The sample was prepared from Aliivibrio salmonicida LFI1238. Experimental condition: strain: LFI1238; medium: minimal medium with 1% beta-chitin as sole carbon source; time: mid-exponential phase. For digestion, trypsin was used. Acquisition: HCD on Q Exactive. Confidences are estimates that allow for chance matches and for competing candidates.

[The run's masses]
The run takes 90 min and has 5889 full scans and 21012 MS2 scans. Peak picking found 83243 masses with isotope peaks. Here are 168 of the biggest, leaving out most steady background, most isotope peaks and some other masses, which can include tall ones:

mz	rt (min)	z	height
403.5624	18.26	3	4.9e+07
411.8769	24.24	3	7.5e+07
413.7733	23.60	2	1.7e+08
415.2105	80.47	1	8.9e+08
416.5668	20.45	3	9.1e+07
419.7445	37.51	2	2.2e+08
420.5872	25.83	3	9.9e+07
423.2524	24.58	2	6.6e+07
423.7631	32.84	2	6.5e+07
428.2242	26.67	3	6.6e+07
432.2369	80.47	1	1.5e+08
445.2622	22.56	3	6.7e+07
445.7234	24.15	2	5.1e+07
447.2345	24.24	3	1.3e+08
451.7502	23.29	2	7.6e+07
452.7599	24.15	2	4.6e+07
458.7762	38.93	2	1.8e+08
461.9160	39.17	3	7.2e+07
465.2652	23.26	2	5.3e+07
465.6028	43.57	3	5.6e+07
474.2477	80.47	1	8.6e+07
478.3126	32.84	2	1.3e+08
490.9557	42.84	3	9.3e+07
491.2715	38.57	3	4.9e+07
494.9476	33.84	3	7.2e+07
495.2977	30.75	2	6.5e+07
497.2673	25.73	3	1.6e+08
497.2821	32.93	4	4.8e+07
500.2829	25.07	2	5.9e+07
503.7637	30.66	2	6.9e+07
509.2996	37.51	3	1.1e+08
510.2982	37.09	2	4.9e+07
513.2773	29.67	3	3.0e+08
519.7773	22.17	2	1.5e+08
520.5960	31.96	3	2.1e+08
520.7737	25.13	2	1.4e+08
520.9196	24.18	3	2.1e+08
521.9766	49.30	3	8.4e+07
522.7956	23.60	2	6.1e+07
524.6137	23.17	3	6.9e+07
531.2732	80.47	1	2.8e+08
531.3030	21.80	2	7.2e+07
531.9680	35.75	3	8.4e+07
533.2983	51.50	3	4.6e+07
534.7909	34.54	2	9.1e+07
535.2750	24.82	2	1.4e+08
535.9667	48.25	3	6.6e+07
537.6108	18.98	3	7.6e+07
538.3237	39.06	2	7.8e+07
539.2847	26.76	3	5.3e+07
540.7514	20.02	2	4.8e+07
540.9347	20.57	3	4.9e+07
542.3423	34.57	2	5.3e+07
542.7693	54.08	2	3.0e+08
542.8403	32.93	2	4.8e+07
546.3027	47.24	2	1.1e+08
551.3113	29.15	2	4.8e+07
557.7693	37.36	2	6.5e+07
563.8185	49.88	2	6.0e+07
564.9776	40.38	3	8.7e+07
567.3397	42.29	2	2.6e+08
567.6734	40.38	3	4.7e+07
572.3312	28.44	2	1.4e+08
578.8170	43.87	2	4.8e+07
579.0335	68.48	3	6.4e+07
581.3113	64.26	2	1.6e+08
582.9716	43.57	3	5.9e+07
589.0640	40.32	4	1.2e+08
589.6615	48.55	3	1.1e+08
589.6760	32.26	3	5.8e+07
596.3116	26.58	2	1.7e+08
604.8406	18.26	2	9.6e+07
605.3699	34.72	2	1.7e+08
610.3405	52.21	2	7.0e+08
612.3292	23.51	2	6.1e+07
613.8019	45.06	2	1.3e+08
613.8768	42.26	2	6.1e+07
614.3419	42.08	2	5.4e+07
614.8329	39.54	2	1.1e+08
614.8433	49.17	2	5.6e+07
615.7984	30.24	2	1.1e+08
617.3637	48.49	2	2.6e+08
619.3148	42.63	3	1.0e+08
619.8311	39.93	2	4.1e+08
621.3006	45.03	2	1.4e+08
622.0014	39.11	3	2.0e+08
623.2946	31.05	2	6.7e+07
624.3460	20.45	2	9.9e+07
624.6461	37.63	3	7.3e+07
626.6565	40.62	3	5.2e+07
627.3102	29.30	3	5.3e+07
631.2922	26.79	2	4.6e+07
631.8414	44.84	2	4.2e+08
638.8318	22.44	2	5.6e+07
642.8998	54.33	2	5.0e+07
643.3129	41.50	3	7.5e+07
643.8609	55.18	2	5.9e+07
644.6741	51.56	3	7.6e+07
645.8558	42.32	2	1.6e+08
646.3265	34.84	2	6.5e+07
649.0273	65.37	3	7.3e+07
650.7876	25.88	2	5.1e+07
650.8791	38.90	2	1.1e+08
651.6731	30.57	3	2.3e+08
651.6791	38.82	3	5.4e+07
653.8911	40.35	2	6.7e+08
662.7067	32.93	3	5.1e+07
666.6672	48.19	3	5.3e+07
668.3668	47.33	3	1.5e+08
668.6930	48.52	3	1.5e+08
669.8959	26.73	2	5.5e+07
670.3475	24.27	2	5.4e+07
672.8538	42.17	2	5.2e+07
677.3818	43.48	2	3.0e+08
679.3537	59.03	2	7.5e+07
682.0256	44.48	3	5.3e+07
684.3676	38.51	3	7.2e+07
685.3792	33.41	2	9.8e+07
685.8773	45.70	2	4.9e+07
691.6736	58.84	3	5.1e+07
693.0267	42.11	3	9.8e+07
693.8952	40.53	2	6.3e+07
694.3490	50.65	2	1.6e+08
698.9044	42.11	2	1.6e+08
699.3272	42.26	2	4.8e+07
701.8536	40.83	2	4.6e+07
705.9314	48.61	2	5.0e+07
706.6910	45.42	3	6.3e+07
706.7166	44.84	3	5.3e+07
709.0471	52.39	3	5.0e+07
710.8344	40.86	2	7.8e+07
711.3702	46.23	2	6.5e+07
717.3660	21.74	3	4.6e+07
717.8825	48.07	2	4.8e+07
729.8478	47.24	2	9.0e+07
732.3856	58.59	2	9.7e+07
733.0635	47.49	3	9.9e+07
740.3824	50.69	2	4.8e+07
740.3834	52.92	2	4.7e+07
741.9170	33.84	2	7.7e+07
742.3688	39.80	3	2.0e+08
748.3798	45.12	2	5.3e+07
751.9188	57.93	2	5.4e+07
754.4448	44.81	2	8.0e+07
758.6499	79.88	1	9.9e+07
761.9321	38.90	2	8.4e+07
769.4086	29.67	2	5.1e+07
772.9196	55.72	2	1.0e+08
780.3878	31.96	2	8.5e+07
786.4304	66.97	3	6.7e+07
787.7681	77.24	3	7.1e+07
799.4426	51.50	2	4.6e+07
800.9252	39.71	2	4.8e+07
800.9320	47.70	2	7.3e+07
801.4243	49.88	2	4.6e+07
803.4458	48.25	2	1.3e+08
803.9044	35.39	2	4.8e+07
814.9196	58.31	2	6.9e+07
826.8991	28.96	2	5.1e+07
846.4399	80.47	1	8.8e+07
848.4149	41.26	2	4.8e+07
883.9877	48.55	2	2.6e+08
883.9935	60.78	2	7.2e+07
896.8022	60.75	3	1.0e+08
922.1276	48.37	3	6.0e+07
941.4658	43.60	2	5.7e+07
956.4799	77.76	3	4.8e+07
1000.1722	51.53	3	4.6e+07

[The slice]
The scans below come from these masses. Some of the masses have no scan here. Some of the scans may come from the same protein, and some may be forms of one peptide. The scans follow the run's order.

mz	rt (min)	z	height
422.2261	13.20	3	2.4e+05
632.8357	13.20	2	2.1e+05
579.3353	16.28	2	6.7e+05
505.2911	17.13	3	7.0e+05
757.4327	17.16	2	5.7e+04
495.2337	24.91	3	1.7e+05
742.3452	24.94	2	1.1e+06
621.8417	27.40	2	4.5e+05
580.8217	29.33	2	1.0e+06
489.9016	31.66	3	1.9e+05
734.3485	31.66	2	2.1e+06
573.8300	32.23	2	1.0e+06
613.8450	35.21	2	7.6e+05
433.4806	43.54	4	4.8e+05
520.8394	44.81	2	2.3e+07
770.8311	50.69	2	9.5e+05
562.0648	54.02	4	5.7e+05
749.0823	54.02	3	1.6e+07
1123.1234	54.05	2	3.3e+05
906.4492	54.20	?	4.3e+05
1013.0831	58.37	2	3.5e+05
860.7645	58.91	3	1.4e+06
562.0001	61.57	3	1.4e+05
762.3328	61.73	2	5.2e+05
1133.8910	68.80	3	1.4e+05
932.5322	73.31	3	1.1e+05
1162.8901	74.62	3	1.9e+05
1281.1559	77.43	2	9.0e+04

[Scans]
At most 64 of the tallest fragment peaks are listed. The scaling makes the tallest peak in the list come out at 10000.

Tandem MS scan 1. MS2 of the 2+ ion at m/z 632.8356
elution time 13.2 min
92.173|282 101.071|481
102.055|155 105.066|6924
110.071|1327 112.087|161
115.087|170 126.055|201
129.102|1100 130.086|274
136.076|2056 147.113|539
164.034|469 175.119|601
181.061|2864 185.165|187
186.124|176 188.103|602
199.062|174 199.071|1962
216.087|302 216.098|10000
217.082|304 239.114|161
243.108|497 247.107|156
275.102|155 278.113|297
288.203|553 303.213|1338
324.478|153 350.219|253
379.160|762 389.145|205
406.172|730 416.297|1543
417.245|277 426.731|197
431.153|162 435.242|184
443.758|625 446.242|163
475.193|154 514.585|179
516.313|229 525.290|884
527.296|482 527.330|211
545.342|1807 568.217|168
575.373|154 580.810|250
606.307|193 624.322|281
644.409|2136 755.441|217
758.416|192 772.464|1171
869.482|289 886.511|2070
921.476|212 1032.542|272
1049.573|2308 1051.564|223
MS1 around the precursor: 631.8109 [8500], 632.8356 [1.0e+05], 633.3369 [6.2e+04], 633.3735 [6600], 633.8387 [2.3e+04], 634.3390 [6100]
Marked peaks: 147.113 [y1 +K]; 303.213 [y2 +R]; 416.297 [y3 +I]; 545.342 [y4 +E]; 644.409 [y5 +V]; 772.464 [y6 +Q]; 886.511 [y7 +N]; 443.758 [y7++]; 1049.573 [y8 +Y]; 525.290 [y8++]; 216.098 [b2 +SQ]; 379.160 [b3 +Y]; 129.102 [y1-H2O]; 130.086 [y1-NH3]; 527.330 [y4-H2O]; 755.441 [y6-NH3]; 869.482 [y7-NH3]; 435.242 [y7-NH3++]; 1032.542 [y8-NH3]; 580.810 [y9-NH3++]; 199.071 [b2-NH3]; 475.193 [b4-H2O]; 188.103 [a2]; 624.322 [parent-NH3++]; 243.108 [int. NQ]; 278.113 [int. YN]; 406.172 [int. QYN]; 101.071 [immonium Q]; 102.055 [immonium E]; 112.087 [immonium R-NH3]; 136.076 [immonium Y]
Proposed sequence: SQYNQVEIRK
Confidence: 99%
Other contenders: none close

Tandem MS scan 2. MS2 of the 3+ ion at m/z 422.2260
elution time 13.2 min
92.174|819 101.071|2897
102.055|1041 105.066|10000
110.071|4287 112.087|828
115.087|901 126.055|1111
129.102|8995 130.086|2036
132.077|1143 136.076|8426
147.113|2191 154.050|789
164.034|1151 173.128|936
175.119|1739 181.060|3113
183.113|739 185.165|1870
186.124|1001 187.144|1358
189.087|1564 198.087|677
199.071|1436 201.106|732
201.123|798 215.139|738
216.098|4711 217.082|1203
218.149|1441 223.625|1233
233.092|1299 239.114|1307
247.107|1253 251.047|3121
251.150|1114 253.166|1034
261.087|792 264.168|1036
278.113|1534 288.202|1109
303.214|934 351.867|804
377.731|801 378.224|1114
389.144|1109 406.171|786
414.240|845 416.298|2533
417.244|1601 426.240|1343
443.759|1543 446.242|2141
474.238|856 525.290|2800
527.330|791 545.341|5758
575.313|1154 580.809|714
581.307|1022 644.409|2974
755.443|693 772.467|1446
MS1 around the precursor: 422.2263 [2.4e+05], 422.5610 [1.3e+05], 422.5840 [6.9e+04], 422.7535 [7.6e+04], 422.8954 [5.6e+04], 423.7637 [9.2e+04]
Same neutral mass as scan 1, at another charge and at about the same time. Shared peaks include scan 1's y1, y2, y3, y4, y5, y6, y7++ and y8++.
Marked peaks: 147.113 [y1 +K]; 303.214 [y2 +R]; 416.298 [y3 +I]; 545.341 [y4 +E]; 644.409 [y5 +V]; 772.467 [y6 +Q]; 443.759 [y7++ +N]; 525.290 [y8++ +Y]; 216.098 [b2 +SQ]; 129.102 [y1-H2O]; 130.086 [y1-NH3]; 527.330 [y4-H2O]; 264.168 [y4-H2O++]; 755.443 [y6-NH3]; 377.731 [y6-H2O++]; 378.224 [y6-NH3++]; 580.809 [y9-NH3++]; 198.087 [b2-H2O]; 199.071 [b2-NH3]; 406.171 [int. QYN]; 101.071 [immonium Q]; 102.055 [immonium E]; 112.087 [immonium R-NH3]; 136.076 [immonium Y]; 581.307 [y9-NH3++ isotope]
Proposed sequence: SQYNQVEIRK
Confidence: 99%
Other contenders: none close

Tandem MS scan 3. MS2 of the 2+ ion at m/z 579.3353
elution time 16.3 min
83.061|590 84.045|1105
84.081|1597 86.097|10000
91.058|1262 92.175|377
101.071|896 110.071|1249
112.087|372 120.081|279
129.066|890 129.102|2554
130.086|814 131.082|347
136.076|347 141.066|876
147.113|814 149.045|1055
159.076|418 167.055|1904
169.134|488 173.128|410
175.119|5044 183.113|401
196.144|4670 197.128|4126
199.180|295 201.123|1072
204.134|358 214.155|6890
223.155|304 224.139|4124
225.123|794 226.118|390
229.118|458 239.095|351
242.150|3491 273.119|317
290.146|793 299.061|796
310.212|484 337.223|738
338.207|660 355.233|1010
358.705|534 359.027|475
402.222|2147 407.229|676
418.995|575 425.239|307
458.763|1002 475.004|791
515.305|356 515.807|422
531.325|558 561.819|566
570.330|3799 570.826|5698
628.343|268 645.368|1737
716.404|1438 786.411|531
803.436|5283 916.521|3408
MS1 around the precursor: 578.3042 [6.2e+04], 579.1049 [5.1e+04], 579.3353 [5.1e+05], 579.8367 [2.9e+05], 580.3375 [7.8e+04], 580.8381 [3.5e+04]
Marked peaks: 175.119 [y1 +R]; 290.146 [y2 +D]; 531.325 [y4 +KL]; 645.368 [y5 +N]; 716.404 [y6 +A]; 358.705 [y6++]; 803.436 [y7 +S]; 402.222 [y7++]; 916.521 [y8 +I]; 458.763 [y8++]; 515.305 [y9++ +L]; 242.150 [b2 +QL]; 355.233 [b3 +I]; 273.119 [y2-NH3]; 628.343 [y5-NH3]; 786.411 [y7-NH3]; 224.139 [b2-H2O]; 225.123 [b2-NH3]; 337.223 [b3-H2O]; 338.207 [b3-NH3]; 425.239 [b4-NH3]; 101.071 [a1]; 214.155 [a2]; 570.330 [parent-H2O++]; 570.826 [parent-NH3++]; 131.082 [int. SA-CO]; 141.066 [int. SA-H2O]; 159.076 [int. SA]; 173.128 [int. IS-CO]; 183.113 [int. IS-H2O]; 201.123 [int. IS]; 229.118 [int. LD]; 84.045 [immonium Q-NH3]; 84.081 [immonium K-NH3]; 86.097 [immonium L/I]; 112.087 [immonium R-NH3]; 515.807 [y9++ isotope]
Proposed sequence: QLISANKLDR
Confidence: 99%
Other contenders: none close

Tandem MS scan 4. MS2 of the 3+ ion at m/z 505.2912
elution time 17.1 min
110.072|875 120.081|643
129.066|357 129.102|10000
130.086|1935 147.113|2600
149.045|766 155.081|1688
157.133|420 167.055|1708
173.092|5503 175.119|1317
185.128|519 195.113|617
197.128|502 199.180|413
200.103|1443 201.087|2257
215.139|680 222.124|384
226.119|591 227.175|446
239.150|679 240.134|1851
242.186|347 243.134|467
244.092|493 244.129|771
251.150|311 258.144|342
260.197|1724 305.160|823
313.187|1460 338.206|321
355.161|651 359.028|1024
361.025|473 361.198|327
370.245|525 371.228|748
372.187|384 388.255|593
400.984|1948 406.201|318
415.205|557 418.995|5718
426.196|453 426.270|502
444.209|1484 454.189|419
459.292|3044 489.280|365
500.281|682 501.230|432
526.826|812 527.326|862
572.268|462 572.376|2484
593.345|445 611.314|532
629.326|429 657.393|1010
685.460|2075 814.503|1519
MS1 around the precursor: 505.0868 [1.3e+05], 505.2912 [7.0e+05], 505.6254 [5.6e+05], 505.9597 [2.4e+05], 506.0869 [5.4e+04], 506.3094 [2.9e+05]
Marked peaks: 147.113 [y1 +K]; 260.197 [y2 +I]; 388.255 [y3 +Q]; 459.292 [y4 +A]; 572.376 [y5 +L]; 685.460 [y6 +L]; 814.503 [y7 +E]; 593.345 [y10++ +DQK]; 657.393 [y11++ +K]; 201.087 [b2 +AE]; 444.209 [b4 +KD]; 572.268 [b5 +Q]; 415.205 [b7++ +KE]; 129.102 [y1-H2O]; 130.086 [y1-NH3]; 242.186 [y2-H2O]; 370.245 [y3-H2O]; 371.228 [y3-NH3]; 526.826 [y9-H2O++]; 426.196 [b4-H2O]; 406.201 [b7-H2O++]; 173.092 [a2]; 157.133 [int. LA-CO]; 185.128 [int. LA]; 199.180 [int. LL-CO]; 200.103 [int. AQ]; 215.139 [int. EL-CO]; 227.175 [int. LL]; 240.134 [int. EK-H2O]; 243.134 [int. EL]; 244.092 [int. DQ]; 244.129 [int. KD]; 258.144 [int. EK]; 313.187 [int. LAQ]; 372.187 [int. KDQ]; 426.270 [int. LLAQ]; 500.281 [int. KDQK]; 501.230 [int. EKDQ]; 527.326 [y9-H2O++ isotope]
Proposed sequence: AEKDQKELLAQIK
Confidence: 99%
Other contenders: none close

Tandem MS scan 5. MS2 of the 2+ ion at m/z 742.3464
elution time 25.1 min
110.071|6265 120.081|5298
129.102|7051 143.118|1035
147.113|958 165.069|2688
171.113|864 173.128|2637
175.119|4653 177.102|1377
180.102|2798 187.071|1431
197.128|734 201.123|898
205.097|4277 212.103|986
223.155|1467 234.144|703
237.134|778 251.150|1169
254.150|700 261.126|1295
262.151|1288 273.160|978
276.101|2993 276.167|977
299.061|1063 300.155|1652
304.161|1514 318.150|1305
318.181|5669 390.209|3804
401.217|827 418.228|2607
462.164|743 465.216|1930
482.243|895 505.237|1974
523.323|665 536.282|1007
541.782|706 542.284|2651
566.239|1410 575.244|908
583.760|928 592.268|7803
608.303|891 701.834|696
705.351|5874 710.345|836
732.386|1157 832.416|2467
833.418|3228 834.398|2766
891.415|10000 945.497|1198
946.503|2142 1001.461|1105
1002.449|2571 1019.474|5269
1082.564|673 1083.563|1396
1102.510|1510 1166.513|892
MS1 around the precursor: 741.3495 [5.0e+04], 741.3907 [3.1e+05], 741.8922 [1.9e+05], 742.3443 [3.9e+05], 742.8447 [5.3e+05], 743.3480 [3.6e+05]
Marked peaks: 175.119 [y1 +R]; 276.167 [y2 +T]; 390.209 [y3 +N]; 505.237 [y4 +D]; 592.268 [y5 +S]; 705.351 [y6 +I]; 834.398 [y7 +E]; 891.415 [y8 +G]; 1019.474 [y9 +Q]; 1166.513 [y10 +M[+15.9949]]; 583.760 [y10++]; 205.097 [b2 +FG]; 318.181 [b3 +L]; 465.216 [b4 +M[+15.9949]]; 575.244 [y5-NH3]; 1001.461 [y9-H2O]; 1002.449 [y9-NH3]; 1102.510 [y10-CH4SO]; 401.217 [b4-CH4SO]; 177.102 [a2]; 710.345 [parent-CH4SO++]; 143.118 [int. GL-CO]; 171.113 [int. GL]; 173.128 [int. IS-CO]; 201.123 [int. IS]; 261.126 [int. LM[+15.9949]]; 276.101 [int. M[+15.9949]Q]; 318.150 [int. GLM[+15.9949]]; 462.164 [int. M[+15.9949]QGE]; 120.081 [immonium F]
Proposed sequence: FGLM[+15.9949]QGEISDNTR
Confidence: 99%
Other contenders: none close
Probable co-eluting peptide: EGLVHISQIAEER (2+), giving 187.071 [b2]; 300.155 [b3]; 304.161 [y2]; 536.282 [b5]; 832.416 [y7]; 945.497 [y8]; 1082.564 [y9]

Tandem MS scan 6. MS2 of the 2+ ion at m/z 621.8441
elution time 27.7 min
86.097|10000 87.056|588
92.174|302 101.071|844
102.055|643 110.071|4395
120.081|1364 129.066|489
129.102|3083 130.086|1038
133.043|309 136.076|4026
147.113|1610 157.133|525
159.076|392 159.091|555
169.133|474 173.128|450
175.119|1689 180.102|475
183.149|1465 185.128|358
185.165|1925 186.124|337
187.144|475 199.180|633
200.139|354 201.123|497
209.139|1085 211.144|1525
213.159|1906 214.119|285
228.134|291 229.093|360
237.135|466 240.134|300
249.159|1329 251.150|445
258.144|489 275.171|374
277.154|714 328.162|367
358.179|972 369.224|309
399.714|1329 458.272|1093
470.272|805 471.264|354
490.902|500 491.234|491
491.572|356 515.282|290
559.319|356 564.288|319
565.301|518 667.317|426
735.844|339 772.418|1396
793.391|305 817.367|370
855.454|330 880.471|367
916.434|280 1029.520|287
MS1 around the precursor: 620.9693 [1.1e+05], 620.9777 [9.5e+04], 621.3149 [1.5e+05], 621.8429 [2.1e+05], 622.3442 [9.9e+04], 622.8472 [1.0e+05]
Marked peaks: 147.113 [y1 +K]; 275.171 [y2 +Q]; 772.418 [y7]; 565.301 [y10++ +PLM[+15.9949]]; 211.144 [b2 +LP]; 471.264 [b4 +LM[+15.9949]]; 129.102 [y1-H2O]; 130.086 [y1-NH3]; 258.144 [y2-NH3]; 855.454 [y8-CH4SO]; 183.149 [a2]; 358.179 [int. PLM[+15.9949]]; 86.097 [immonium L/I]; 101.071 [immonium Q]; 102.055 [immonium E]
Proposed sequence: LPLM[+15.9949]PLSAEQK
Confidence: 99%
Other contenders: none close

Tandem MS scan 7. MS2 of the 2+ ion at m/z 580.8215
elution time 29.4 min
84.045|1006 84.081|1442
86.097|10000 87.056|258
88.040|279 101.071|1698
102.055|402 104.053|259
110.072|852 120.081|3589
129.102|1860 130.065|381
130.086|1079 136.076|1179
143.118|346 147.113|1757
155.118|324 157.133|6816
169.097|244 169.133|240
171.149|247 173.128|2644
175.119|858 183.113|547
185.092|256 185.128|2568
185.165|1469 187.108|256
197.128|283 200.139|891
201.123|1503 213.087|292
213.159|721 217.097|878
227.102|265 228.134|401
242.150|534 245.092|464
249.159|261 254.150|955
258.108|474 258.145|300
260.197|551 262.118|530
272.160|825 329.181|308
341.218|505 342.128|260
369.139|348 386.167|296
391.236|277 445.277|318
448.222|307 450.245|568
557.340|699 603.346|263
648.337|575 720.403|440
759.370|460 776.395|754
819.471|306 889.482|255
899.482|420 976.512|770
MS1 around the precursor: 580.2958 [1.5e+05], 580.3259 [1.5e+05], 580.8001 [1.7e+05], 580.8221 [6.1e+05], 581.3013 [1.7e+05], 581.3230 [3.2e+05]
Marked peaks: 147.113 [y1 +K]; 260.197 [y2 +L]; 391.236 [y3 +M]; 648.337 [y5 +EQ]; 776.395 [y6 +Q]; 889.482 [y7 +L]; 976.512 [y8 +S]; 185.128 [b2 +AL]; 272.160 [b3 +S]; 129.102 [y1-H2O]; 130.086 [y1-NH3]; 759.370 [y6-NH3]; 254.150 [b3-H2O]; 157.133 [a2]; 173.128 [int. LS-CO]; 183.113 [int. LS-H2O]; 201.123 [int. LS]; 242.150 [int. LQ]; 258.108 [int. QE]; 329.181 [int. SLQ]; 386.167 [int. QEQ]; 84.045 [immonium E-H2O]; 84.081 [immonium K-NH3]; 86.097 [immonium L/I]; 101.071 [immonium Q]; 102.055 [immonium E]; 104.053 [immonium M]
Proposed sequence: ALSLQEQMLK
Confidence: 99%
Other contenders: none close
Probable co-eluting peptide: VLQVYPATIR (2+), giving 175.119 [y1]; 213.159 [b2]; 341.218 [b3]; 557.340 [y5]; 603.346 [b5]; 720.403 [y6]; 819.471 [y7]

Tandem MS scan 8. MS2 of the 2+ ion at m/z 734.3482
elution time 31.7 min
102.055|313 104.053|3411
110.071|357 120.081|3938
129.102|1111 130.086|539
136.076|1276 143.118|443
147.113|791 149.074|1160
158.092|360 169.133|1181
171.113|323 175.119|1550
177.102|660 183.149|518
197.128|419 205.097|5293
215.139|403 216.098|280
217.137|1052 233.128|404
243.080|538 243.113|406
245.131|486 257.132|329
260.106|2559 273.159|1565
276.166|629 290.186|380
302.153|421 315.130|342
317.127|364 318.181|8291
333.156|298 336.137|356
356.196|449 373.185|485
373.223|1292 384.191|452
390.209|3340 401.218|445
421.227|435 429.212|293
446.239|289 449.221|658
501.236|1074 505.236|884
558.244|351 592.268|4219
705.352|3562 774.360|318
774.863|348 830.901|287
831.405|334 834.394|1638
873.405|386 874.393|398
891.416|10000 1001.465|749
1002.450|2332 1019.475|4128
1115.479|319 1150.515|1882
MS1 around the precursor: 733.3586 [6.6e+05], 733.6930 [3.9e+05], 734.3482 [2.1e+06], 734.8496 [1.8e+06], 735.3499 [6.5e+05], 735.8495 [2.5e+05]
Relative to scan 5, this peptide measures about 16.00 Da lighter. The peaks in common include that scan's y2, y3, y4, y5, y6, y7, y8 and y9. Shifted by that mass: scan 5's b4 to 449.221, y10 to 1150.515.
Marked peaks: 175.119 [y1 +R]; 276.166 [y2 +T]; 390.209 [y3 +N]; 505.236 [y4 +D]; 592.268 [y5 +S]; 705.352 [y6 +I]; 834.394 [y7 +E]; 891.416 [y8 +G]; 1019.475 [y9 +Q]; 1150.515 [y10 +M]; 205.097 [b2 +FG]; 318.181 [b3 +L]; 449.221 [b4 +M]; 158.092 [y1-NH3]; 373.185 [y3-NH3]; 873.405 [y8-H2O]; 874.393 [y8-NH3]; 1001.465 [y9-H2O]; 1002.450 [y9-NH3]; 501.236 [y9-H2O++]; 177.102 [a2]; 290.186 [a3]; 421.227 [a4]; 143.118 [int. GL-CO]; 171.113 [int. GL]; 216.098 [int. NT]; 217.137 [int. LM-CO]; 245.131 [int. LM]; 260.106 [int. MQ]; 302.153 [int. GLM]; 315.130 [int. QGE]; 317.127 [int. MQG]; 102.055 [immonium E]; 104.053 [immonium M]; 120.081 [immonium F]
Proposed sequence: FGLMQGEISDNTR
Confidence: 99%
Other contenders: none close

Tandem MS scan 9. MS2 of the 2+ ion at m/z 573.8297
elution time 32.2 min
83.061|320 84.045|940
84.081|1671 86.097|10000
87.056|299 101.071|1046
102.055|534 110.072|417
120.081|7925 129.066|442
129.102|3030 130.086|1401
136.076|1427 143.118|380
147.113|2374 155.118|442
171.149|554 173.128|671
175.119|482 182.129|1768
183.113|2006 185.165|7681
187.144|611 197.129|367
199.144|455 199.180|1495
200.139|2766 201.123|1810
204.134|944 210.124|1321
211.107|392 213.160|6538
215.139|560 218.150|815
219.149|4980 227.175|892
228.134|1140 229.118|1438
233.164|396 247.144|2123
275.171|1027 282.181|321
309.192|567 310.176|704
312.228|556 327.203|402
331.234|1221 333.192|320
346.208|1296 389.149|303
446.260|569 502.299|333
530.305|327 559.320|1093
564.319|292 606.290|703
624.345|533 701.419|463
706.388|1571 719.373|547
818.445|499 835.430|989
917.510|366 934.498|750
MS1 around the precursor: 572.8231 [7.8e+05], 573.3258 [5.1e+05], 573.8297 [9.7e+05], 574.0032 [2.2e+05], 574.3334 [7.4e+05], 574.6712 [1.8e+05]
Marked peaks: 147.113 [y1 +K]; 204.134 [y2 +G]; 275.171 [y3 +A]; 346.208 [y4 +A]; 502.299 [y6 +GV]; 559.320 [y7 +G]; 706.388 [y8 +F]; 835.430 [y9 +E]; 934.498 [y10 +V]; 213.160 [b2 +VL]; 312.228 [b3 +V]; 129.102 [y1-H2O]; 130.086 [y1-NH3]; 185.165 [a2]; 101.071 [int. AG-CO]; 129.066 [int. AG]; 201.123 [int. VE-CO]; 211.107 [int. VE-H2O]; 228.134 [int. GVA]; 229.118 [int. VE]; 84.045 [immonium E-H2O]; 84.081 [immonium K-NH3]; 86.097 [immonium L/I]; 102.055 [immonium E]; 120.081 [immonium F]
Proposed sequence: VLVEFGGVAAGK
Confidence: 99%
Other contenders: none close

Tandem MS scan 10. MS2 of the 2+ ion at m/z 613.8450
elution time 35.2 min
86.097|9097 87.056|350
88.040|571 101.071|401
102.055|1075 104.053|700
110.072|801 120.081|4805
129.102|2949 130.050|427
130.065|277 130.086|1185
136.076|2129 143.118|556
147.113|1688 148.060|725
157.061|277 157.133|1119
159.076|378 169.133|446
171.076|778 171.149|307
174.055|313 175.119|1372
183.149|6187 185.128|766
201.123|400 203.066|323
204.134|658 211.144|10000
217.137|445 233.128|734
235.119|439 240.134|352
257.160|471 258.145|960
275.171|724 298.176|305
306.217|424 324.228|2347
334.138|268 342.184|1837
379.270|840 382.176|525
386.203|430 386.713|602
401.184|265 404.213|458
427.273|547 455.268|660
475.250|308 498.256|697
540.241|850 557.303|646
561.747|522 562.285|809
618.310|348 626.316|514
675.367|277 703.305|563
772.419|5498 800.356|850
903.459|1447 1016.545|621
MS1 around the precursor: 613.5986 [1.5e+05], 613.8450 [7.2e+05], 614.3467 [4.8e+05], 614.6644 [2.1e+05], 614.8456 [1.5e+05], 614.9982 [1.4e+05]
Compared with scan 6, this peptide measures about 16.00 Da lighter. The peaks in common include scan 6's b2, y1, y2 and y7. Moved by the same mass, divided by the ion's charge: that scan's b4 to 455.268, y10++ to 557.303.
Marked peaks: 147.113 [y1 +K]; 275.171 [y2 +Q]; 404.213 [y3 +E]; 475.250 [y4 +A]; 562.285 [y5 +S]; 675.367 [y6 +L]; 772.419 [y7 +P]; 386.713 [y7++]; 903.459 [y8 +M]; 1016.545 [y9 +L]; 557.303 [y10++ +P]; 211.144 [b2 +LP]; 324.228 [b3 +L]; 455.268 [b4 +M]; 129.102 [y1-H2O]; 130.086 [y1-NH3]; 257.160 [y2-H2O]; 258.145 [y2-NH3]; 386.203 [y3-H2O]; 306.217 [b3-H2O]; 183.149 [a2]; 427.273 [a4]; 159.076 [int. SA]; 201.123 [int. LS]; 298.176 [int. PLS]; 342.184 [int. PLM]; 498.256 [int. PLSAE]; 626.316 [int. PLSAEQ]; 86.097 [immonium L/I]; 101.071 [immonium Q]; 102.055 [immonium E]; 104.053 [immonium M]
Proposed sequence: LPLMPLSAEQK
Confidence: 99%
Other contenders: none close

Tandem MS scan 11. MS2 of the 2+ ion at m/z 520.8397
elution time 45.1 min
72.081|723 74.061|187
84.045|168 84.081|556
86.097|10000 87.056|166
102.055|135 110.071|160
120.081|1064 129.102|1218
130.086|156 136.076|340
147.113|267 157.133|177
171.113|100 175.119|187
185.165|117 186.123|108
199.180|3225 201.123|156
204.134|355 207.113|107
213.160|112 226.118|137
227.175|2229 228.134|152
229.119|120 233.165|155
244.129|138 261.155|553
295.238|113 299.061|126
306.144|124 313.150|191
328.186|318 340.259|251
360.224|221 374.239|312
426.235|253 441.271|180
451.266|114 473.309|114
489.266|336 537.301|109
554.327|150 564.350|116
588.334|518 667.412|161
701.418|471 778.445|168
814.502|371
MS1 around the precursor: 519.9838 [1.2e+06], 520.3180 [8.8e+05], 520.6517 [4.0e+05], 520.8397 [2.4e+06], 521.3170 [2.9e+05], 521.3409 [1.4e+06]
Marked peaks: 147.113 [y1 +K]; 261.155 [y2 +N]; 374.239 [y3 +L]; 489.266 [y4 +D]; 588.334 [y5 +V]; 701.418 [y6 +L]; 814.502 [y7 +I]; 227.175 [b2 +LL]; 340.259 [b3 +I]; 129.102 [y1-H2O]; 130.086 [y1-NH3]; 244.129 [y2-NH3]; 199.180 [a2]; 185.165 [int. LV-CO]; 201.123 [int. DL-CO]; 213.160 [int. LV]; 228.134 [int. LN]; 229.119 [int. DL]; 328.186 [int. LVD]; 441.271 [int. ILVD]; 72.081 [immonium V]; 84.081 [immonium K-NH3]; 86.097 [immonium L/I]; 87.056 [immonium N]
Proposed sequence: LLILVDLNK
Confidence: 99%
Other contenders: none close

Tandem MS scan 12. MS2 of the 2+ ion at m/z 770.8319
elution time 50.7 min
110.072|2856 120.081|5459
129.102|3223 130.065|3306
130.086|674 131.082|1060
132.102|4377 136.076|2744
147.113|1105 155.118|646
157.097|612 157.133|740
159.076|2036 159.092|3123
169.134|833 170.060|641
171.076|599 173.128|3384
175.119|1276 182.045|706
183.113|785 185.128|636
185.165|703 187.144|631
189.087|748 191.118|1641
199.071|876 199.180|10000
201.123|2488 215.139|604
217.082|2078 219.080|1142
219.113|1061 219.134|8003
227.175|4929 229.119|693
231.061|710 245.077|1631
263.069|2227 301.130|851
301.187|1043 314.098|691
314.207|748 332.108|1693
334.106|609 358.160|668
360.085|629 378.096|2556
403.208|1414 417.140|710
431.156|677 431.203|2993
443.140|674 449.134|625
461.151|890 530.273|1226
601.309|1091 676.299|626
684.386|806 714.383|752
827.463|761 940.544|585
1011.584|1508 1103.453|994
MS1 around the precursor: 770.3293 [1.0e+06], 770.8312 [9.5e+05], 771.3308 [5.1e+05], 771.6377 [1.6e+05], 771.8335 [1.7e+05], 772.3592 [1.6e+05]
Marked peaks: 132.102 [y1 +L]; 219.134 [y2 +S]; 227.175 [b2 +LL]; 314.207 [b3 +S]; 1103.453 [b9]; 201.123 [y2-H2O]; 199.180 [a2]; 314.098 [int. SED-H2O]; 332.108 [int. SED]; 334.106 [int. DM[+15.9949]A]; 378.096 [int. DDM[+15.9949]]; 417.140 [int. WDD]; 431.156 [int. DEW]; 449.134 [int. DDM[+15.9949]A]; 461.151 [int. SEDE]; 159.092 [immonium W]
Proposed sequence: LLSEDEWDDM[+15.9949]ASL picked at isotope +1
Confidence: 70%
Other contenders: none close

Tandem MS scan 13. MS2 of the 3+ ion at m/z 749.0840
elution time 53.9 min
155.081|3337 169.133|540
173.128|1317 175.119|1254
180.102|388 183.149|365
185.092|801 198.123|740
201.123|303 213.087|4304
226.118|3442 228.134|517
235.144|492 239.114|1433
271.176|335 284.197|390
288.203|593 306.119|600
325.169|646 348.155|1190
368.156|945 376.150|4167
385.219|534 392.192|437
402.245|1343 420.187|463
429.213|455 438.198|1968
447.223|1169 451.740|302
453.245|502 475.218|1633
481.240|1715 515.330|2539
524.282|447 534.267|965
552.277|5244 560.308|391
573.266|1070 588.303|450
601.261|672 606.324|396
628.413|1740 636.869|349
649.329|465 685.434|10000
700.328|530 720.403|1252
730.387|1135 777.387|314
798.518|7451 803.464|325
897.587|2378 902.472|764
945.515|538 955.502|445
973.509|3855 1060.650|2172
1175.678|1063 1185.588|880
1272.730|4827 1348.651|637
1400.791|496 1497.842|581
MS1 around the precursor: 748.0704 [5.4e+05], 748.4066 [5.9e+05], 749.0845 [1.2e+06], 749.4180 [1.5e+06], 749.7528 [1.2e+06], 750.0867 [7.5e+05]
Marked peaks: 175.119 [y1 +R]; 288.203 [y2 +L]; 402.245 [y3 +N]; 515.330 [y4 +I]; 628.413 [y5 +I]; 685.434 [y6 +G]; 798.518 [y7 +L]; 897.587 [y8 +V]; 1060.650 [y9 +Y]; 1175.678 [y10 +D]; 1272.730 [y11 +P]; 636.869 [y11++]; 1400.791 [y13 +GA]; 1497.842 [y14 +P]; 239.114 [b2 +HT]; 368.156 [b3 +E]; 481.240 [b4 +I]; 552.277 [b5 +A]; 649.329 [b6 +P]; 325.169 [b6++]; 902.472 [b9 +VPG]; 451.740 [b9++]; 973.509 [b10 +A]; 1185.588 [b12 +PD]; 1348.651 [b13 +Y]; 271.176 [y2-NH3]; 385.219 [y3-NH3]; 534.267 [b5-H2O]; 730.387 [b7-H2O]; 955.502 [b10-H2O]; 453.245 [a4]; 524.282 [a5]; 945.515 [a10]; 155.081 [int. PG]; 185.092 [int. PD-CO]; 213.087 [int. PD]; 226.118 [int. PGA]; 228.134 [int. IN]; 284.197 [int. LGI]; 376.150 [int. PDY]; 438.198 [int. PGAPD]; 475.218 [int. PDYV]; 588.303 [int. PDYVL]; 601.261 [int. PGAPDY]
Proposed sequence: HTEIAPVPGAPDYVLGIINLR
Confidence: 99%
Other contenders: none close

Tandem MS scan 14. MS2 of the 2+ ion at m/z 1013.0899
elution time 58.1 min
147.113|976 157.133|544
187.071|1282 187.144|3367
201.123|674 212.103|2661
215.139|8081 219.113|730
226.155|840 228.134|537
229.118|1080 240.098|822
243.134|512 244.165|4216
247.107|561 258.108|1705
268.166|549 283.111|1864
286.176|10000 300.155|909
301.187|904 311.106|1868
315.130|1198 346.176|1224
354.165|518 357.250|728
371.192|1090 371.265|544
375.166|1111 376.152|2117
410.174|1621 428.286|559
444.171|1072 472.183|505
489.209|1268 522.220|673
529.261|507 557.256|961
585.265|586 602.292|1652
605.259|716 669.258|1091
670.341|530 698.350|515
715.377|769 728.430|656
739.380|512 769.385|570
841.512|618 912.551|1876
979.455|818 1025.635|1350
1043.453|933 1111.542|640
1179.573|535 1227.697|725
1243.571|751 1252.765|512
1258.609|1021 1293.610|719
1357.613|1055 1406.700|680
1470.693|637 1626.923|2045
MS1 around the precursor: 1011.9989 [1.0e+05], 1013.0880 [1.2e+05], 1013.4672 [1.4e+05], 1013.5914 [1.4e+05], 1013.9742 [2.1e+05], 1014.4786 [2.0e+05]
Marked peaks: 147.113 [y1 +K]; 244.165 [y2 +P]; 357.250 [y3 +L]; 428.286 [y4 +A]; 728.430 [y7 +NSV]; 841.512 [y8 +L]; 912.551 [y9 +A]; 1025.635 [y10 +I]; 1252.765 [y12 +NL]; 1626.923 [y15 +PNY]; 215.139 [b2 +TL]; 286.176 [b3 +A]; 226.155 [y2-H2O]; 268.166 [b3-H2O]; 187.144 [a2]; 212.103 [int. PN]; 228.134 [int. NL]; 375.166 [int. PNY]; 489.209 [int. PNYN]; 602.292 [int. PNYNL]; 715.377 [int. PNYNLI]
Proposed sequence: TLALPNYNLIALNSVALPK
Confidence: 99%
Other contenders: none close
Probable co-eluting peptide: M[+15.9949]YVDEIFSGLDYANFPK (2+), giving 311.106 [b2]; 410.174 [b3]; 739.380 [y6]; 1111.542 [y10]; 1258.609 [y11]

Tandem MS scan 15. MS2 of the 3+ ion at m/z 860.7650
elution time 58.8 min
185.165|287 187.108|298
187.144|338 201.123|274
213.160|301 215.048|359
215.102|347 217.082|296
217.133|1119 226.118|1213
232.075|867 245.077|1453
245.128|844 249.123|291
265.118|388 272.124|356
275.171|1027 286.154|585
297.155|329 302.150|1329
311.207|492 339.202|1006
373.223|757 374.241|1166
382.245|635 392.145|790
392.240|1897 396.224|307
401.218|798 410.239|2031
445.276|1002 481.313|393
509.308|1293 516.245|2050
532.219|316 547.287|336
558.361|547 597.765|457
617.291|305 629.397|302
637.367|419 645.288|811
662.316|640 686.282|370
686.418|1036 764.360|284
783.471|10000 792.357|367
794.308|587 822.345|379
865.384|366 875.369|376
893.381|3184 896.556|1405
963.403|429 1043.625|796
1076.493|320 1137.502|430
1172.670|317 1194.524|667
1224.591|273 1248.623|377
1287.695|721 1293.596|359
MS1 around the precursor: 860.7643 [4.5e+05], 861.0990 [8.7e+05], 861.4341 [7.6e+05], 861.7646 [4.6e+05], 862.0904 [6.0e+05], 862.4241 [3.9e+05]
Marked peaks: 275.171 [y3 +GAK]; 374.241 [y4 +V]; 445.276 [y5 +A]; 558.361 [y6 +L]; 629.397 [y7 +A]; 686.418 [y8 +G]; 783.471 [y9 +P]; 392.240 [y9++]; 896.556 [y10 +L]; 1043.625 [y11 +F]; 1172.670 [y12 +E]; 1287.695 [y13 +D]; 232.075 [b2 +AC[+57.0215]]; 532.219 [b5 +DGK]; 794.308 [b7 +FD]; 893.381 [b8 +V]; 1137.502 [b10 +PF]; 1194.524 [b11 +G]; 597.765 [b11++]; 1293.596 [b12 +V]; 201.123 [y2-NH3]; 875.369 [b8-H2O]; 865.384 [a8]; 187.108 [int. DV-CO]; 215.102 [int. DV]; 217.082 [int. DE-CO]; 217.133 [int. PF-CO]; 226.118 [int. PGA]; 245.077 [int. DE]; 245.128 [int. PF]; 272.124 [int. GVD]; 302.150 [int. PFG]; 339.202 [int. LPGA]; 392.145 [int. DEF]; 401.218 [int. VPFG]; 410.239 [int. PGALA]; 509.308 [int. PGALAV]; 516.245 [int. PFGVD]; 645.288 [int. PFGVDE]
Proposed sequence: AC[+57.0215]DGKFDVPFGVDEFLPGALAVGAK
Confidence: 99%
Other contenders: none close

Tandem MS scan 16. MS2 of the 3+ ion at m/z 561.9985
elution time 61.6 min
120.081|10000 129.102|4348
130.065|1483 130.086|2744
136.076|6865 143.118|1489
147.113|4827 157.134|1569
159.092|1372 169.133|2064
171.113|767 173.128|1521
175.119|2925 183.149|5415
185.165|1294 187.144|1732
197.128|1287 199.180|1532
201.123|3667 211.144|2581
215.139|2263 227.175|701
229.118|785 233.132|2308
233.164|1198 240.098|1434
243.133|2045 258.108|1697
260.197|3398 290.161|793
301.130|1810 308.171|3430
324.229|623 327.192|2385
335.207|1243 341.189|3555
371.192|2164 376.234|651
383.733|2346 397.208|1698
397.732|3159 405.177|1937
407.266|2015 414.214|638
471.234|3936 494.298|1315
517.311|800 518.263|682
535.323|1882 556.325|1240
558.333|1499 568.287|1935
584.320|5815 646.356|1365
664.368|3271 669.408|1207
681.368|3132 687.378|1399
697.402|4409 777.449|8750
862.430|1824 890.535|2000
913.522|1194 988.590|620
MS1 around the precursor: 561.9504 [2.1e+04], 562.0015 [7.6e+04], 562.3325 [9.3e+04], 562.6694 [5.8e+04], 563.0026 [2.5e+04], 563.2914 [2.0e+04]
Marked peaks: 147.113 [y1 +K]; 260.197 [y2 +L]; 407.266 [y3 +F]; 535.323 [y4 +Q]; 664.368 [y5 +E]; 777.449 [y6 +L]; 890.535 [y7 +I]; 494.298 [y8++ +P]; 171.113 [b2 +GI]; 308.171 [b3 +H]; 471.234 [b4 +Y]; 584.320 [b5 +L]; 697.402 [b6 +L]; 397.732 [b7++ +P]; 129.102 [y1-H2O]; 130.086 [y1-NH3]; 517.311 [y4-H2O]; 646.356 [y5-H2O]; 290.161 [b3-H2O]; 143.118 [a2]; 669.408 [a6]; 556.325 [parent-NH3+++]; 183.149 [int. LP-CO]; 199.180 [int. LL-CO]; 211.144 [int. LP]; 215.139 [int. LE-CO]; 227.175 [int. LL]; 240.098 [int. EQ-H2O]; 243.133 [int. LE]; 258.108 [int. EQ]; 301.130 [int. HY]; 324.229 [int. LLP]; 371.192 [int. LEQ]; 405.177 [int. EQF]; 414.214 [int. IHY]; 518.263 [int. LEQF]; 120.081 [immonium F]; 136.076 [immonium Y]
Proposed sequence: GIHYLLPILEQFLK
Confidence: 99%
Other contenders: none close

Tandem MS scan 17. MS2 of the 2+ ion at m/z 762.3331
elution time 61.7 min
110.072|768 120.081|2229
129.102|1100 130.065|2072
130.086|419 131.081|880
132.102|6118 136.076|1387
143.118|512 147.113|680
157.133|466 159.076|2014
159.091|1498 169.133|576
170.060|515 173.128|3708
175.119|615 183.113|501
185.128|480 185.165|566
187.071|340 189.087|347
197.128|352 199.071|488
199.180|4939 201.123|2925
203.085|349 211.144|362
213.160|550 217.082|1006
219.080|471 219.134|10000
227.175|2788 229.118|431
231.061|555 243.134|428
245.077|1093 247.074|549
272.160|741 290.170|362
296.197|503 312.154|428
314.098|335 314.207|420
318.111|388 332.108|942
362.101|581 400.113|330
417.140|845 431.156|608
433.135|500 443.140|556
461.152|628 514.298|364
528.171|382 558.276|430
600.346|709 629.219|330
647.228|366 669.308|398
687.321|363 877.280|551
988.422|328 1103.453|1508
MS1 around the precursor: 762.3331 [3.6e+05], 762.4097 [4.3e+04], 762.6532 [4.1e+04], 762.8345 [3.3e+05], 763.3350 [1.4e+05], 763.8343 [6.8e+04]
Marked peaks: 132.102 [y1 +L]; 219.134 [y2 +S]; 290.170 [y3 +A]; 227.175 [b2 +LL]; 314.207 [b3 +S]; 558.276 [b5 +ED]; 687.321 [b6 +E]; 988.422 [b8 +WD]; 1103.453 [b9 +D]; 201.123 [y2-H2O]; 272.160 [y3-H2O]; 296.197 [b3-H2O]; 669.308 [b6-H2O]; 199.180 [a2]; 131.081 [int. AS-CO]; 159.076 [int. AS]; 189.087 [int. SE-CO]; 199.071 [int. SE-H2O]; 203.085 [int. MA]; 217.082 [int. SE]; 219.080 [int. DM-CO]; 231.061 [int. DD]; 245.077 [int. ED]; 247.074 [int. DM]; 314.098 [int. SED-H2O]; 318.111 [int. DMA]; 332.108 [int. SED]; 362.101 [int. DDM]; 417.140 [int. WDD]; 431.156 [int. DEW]; 433.135 [int. DDMA]; 461.152 [int. SEDE]; 159.091 [immonium W]
Proposed sequence: LLSEDEWDDMASL
Confidence: 99%
Other contenders: none close

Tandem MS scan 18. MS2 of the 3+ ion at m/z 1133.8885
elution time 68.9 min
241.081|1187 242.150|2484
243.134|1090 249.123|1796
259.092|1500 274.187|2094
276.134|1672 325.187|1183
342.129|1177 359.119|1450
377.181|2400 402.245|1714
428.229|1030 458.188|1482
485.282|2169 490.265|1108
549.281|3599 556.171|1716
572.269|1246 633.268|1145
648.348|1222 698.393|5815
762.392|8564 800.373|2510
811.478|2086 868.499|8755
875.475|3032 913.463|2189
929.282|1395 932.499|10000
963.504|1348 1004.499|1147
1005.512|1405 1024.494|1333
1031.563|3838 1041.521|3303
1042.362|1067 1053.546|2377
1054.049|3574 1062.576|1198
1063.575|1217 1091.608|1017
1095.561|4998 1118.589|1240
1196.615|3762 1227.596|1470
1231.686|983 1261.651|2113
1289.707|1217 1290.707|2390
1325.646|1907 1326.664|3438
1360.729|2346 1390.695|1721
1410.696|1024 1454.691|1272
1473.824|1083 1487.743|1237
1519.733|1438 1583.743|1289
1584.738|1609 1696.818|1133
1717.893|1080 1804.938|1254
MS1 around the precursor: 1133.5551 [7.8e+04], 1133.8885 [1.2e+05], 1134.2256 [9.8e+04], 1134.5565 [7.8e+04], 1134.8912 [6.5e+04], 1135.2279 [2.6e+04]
Marked peaks: 274.187 [y2 +VR]; 402.245 [y3 +Q]; 549.281 [y4 +M[+15.9949]]; 648.348 [y5 +V]; 762.392 [y6 +N]; 875.475 [y7 +I]; 932.499 [y8 +G]; 1095.561 [y9 +Y]; 1196.615 [y10 +T]; 1325.646 [y11 +E]; 1454.691 [y12 +E]; 1583.743 [y13 +E]; 1696.818 [y14 +L]; 572.269 [b5]; 800.373 [b7 +EV]; 913.463 [b8 +L]; 1041.521 [b9 +Q]; 1227.596 [b10 +W]; 1326.664 [b11 +V]; 485.282 [y4-CH4SO]; 698.393 [y6-CH4SO]; 811.478 [y7-CH4SO]; 868.499 [y8-CH4SO]; 1031.563 [y9-CH4SO]; 1261.651 [y11-CH4SO]; 1390.695 [y12-CH4SO]; 1519.733 [y25-H2O++]; 325.187 [b3-H2O]; 1024.494 [b9-NH3]; 1410.696 [b12-NH3]; 241.081 [int. EE-H2O]; 242.150 [int. LQ]; 243.134 [int. LE]; 249.123 [int. TF]; 259.092 [int. EE]; 276.134 [int. FQ]; 359.119 [int. NDE]; 377.181 [int. TFQ]; 428.229 [int. LQW]; 458.188 [int. VNDE]; 490.265 [int. TFQL]; 1584.738 [y13 isotope]
Proposed sequence: DKVNDEVLQWVTFQLEEETYGINVM[+15.9949]QVR picked at isotope +1
Confidence: 85%
Other contenders: DKVNDEVLQWVTFQ[+0.9840]LEEETYGINVM[+15.9949]QVR - 10%

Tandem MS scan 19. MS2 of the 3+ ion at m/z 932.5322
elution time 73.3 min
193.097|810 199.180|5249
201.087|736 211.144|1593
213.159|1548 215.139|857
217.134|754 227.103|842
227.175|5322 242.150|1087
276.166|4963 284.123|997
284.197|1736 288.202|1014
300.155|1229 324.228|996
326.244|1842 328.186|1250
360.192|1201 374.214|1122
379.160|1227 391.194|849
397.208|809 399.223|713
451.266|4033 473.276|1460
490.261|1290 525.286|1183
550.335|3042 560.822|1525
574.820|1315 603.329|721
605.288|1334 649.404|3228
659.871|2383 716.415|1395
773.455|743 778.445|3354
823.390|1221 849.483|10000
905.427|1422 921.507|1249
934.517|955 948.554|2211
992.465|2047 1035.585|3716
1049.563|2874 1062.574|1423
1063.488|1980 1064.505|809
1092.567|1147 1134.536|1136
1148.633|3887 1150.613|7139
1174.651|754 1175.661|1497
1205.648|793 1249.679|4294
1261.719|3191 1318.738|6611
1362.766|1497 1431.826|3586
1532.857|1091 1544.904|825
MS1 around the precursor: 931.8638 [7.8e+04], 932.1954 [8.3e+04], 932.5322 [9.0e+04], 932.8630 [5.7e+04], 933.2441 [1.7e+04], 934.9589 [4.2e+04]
Marked peaks: 288.202 [y2 +LR]; 451.266 [y3 +Y]; 550.335 [y4 +V]; 649.404 [y5 +V]; 778.445 [y6 +E]; 849.483 [y7 +A]; 948.554 [y8 +V]; 1035.585 [y9 +S]; 1150.613 [y10 +D]; 1249.679 [y11 +V]; 1362.766 [y12 +L]; 1532.857 [y14 +GI]; 227.175 [b2 +II]; 326.244 [b3 +V]; 921.507 [b8]; 1049.563 [b9 +Q]; 525.286 [b9++]; 1148.633 [b10 +V]; 574.820 [b10++]; 1261.719 [b11 +I]; 1318.738 [b12 +G]; 659.871 [b12++]; 1431.826 [b13 +I]; 716.415 [b13++]; 1544.904 [b14 +L]; 199.180 [a2]; 201.087 [int. AE]; 213.159 [int. IV]; 284.197 [int. IGI]; 300.155 [int. VAE]; 328.186 [int. LVD]; 399.223 [int. VAEV]
Proposed sequence: IIVIESEHQVIGILVDSVAEVVYLR picked at isotope +2
Confidence: 99%
Other contenders: none close

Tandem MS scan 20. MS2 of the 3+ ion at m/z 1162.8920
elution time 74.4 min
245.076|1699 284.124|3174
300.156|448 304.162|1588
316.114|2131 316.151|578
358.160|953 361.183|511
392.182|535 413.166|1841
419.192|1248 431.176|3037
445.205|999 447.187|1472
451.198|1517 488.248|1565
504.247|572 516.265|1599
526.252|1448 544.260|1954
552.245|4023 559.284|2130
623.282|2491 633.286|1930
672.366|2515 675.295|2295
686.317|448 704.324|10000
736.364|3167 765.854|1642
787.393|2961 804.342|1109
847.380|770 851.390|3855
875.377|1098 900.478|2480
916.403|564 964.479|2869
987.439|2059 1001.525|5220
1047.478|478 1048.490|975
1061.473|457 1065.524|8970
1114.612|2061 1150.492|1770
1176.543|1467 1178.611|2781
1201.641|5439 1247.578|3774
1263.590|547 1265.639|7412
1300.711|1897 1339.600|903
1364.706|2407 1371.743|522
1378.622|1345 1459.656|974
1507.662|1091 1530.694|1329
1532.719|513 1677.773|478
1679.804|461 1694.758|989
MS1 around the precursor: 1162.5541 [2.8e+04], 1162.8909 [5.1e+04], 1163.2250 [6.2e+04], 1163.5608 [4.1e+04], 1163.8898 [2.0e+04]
Marked peaks: no ion series assigned
Proposed sequence: no confident match
Several fragments fit a peptide of similar m/z: SIDDIPKDYEAPDAYLDEAVSITIDLATM[+15.9949]ER (3+), giving 304.162 [y2]; 316.151 [b3]; 431.176 [b4]; 451.198 [y3]; 544.260 [b5]; 552.245 [y4]; 623.282 [y5]; 736.364 [y6]; 851.390 [y7]; 964.479 [y8]; 1065.524 [y9]; 1176.543 [b10]; 1178.611 [y10]; 1247.578 [b11]; 1265.639 [y11]; 1364.706 [y12]; 1459.656 [b13]; 1530.694 [b14]

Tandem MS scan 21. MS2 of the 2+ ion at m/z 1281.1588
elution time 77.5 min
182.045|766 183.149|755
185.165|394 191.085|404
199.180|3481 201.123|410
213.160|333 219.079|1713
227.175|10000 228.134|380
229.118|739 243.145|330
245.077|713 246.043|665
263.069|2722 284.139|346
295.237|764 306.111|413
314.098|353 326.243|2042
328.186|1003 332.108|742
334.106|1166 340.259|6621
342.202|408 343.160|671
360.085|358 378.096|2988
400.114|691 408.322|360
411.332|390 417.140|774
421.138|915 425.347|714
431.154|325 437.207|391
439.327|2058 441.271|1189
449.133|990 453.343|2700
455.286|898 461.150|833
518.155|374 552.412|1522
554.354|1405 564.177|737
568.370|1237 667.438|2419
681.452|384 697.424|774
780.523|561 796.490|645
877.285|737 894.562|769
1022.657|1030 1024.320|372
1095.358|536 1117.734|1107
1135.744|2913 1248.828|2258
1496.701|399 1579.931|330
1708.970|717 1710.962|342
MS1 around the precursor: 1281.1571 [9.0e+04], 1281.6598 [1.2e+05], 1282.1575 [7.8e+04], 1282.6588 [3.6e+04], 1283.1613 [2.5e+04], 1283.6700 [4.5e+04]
Marked peaks: 437.207 [y4]; 227.175 [b2 +LL]; 340.259 [b3 +I]; 453.343 [b4 +L]; 552.412 [b5 +V]; 667.438 [b6 +D]; 780.523 [b7 +L]; 894.562 [b8 +N]; 1022.657 [b9 +K]; 1135.744 [b10 +L]; 1248.828 [b11 +L]; 1579.931 [b14 +SED]; 1708.970 [b15 +E]; 201.123 [y2-H2O]; 1117.734 [b10-H2O]; 199.180 [a2]; 425.347 [a4]; 185.165 [int. LV-CO]; 191.085 [int. M[+15.9949]A-CO]; 213.160 [int. LV]; 219.079 [int. M[+15.9949]A]; 228.134 [int. LN]; 229.118 [int. DL]; 243.145 [int. NK]; 245.077 [int. ED]; 263.069 [int. DM[+15.9949]]; 306.111 [int. M[+15.9949]AS]; 314.098 [int. SED-H2O]; 326.243 [int. ILV]; 328.186 [int. LVD]; 332.108 [int. SED]; 334.106 [int. DM[+15.9949]A]; 343.160 [int. DLN]; 378.096 [int. DDM[+15.9949]]; 417.140 [int. WDD]; 421.138 [int. DM[+15.9949]AS]; 431.154 [int. DEW]; 439.327 [int. LILV]; 441.271 [int. ILVD]; 449.133 [int. DDM[+15.9949]A]; 461.150 [int. SEDE]; 564.177 [int. WDDM[+15.9949]]
Proposed sequence: LLILVDLNKLLSEDEWDDM[+15.9949]ASL
Confidence: 99%
Other contenders: none close

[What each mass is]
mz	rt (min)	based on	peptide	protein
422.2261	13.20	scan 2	SQYNQVEIRK	cheW
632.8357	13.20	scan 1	SQYNQVEIRK	cheW
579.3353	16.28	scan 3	QLISANKLDR	Nucleoprotein/polynucleotide-associated enzyme (B6ES45)
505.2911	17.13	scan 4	AEKDQKELLAQIK	Nucleoprotein/polynucleotide-associated enzyme (B6ES45)
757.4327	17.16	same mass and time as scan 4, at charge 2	AEKDQKELLAQIK	Nucleoprotein/polynucleotide-associated enzyme (B6ES45)
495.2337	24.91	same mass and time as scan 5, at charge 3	FGLM[+15.9949]QGEISDNTR	cheW
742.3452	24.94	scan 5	FGLM[+15.9949]QGEISDNTR	cheW
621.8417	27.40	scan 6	LPLM[+15.9949]PLSAEQK	Dihydropicolinate synthase (B6EI04)
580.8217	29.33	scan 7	ALSLQEQMLK	Nucleoprotein/polynucleotide-associated enzyme (B6ES45)
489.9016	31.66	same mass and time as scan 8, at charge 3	FGLMQGEISDNTR	cheW
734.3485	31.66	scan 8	FGLMQGEISDNTR	cheW
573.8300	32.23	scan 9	VLVEFGGVAAGK	Dihydropicolinate synthase (B6EI04)
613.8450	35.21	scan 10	LPLMPLSAEQK	Dihydropicolinate synthase (B6EI04)
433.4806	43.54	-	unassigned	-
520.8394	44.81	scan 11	LLILVDLNK	cheW
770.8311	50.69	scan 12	LLSEDEWDDM[+15.9949]ASL picked at isotope +1 (uncertain)	cheW, if the peptide is right
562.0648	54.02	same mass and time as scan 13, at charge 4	HTEIAPVPGAPDYVLGIINLR	cheW
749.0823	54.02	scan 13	HTEIAPVPGAPDYVLGIINLR	cheW
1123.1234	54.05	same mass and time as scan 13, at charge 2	HTEIAPVPGAPDYVLGIINLR	cheW
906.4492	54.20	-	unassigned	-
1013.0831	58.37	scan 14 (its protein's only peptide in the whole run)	TLALPNYNLIALNSVALPK	Lipoprotein (B6EPH9) (rests on one peptide)
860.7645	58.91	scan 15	AC[+57.0215]DGKFDVPFGVDEFLPGALAVGAK	Dihydropicolinate synthase (B6EI04)
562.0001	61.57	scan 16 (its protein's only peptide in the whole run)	GIHYLLPILEQFLK	glgA (rests on one peptide)
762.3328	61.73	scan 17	LLSEDEWDDMASL	cheW
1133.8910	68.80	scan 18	DKVNDEVLQWVTFQLEEETYGINVM[+15.9949]QVR picked at isotope +1	cheW
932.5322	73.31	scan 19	IIVIESEHQVIGILVDSVAEVVYLR picked at isotope +2	cheW
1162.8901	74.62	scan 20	unassigned	-
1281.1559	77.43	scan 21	LLILVDLNKLLSEDEWDDM[+15.9949]ASL	cheW

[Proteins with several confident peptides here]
- Scans 1, 2, 5, 8, 11, 13, 17, 18, 19 and 21: 8 peptides of Chemotaxis protein CheW (cheW, B6EJB3). These scans cover residues 2-39, 44-64, 77-114 and 143-164 of its 164 residues. Scan 12 may belong here too.
- Scans 3, 4 and 7: 3 peptides of Nucleoprotein/polynucleotide-associated enzyme (VSAL_II0776, B6ES45). These scans cover residues 2-11 and 61-83 of its 172 residues.
- Scans 6, 9, 10 and 15: 3 peptides of Dihydropicolinate synthase (VSAL_I0899, B6EI04). These scans cover residues 181-205, 247-258 and 273-283 of its 297 residues.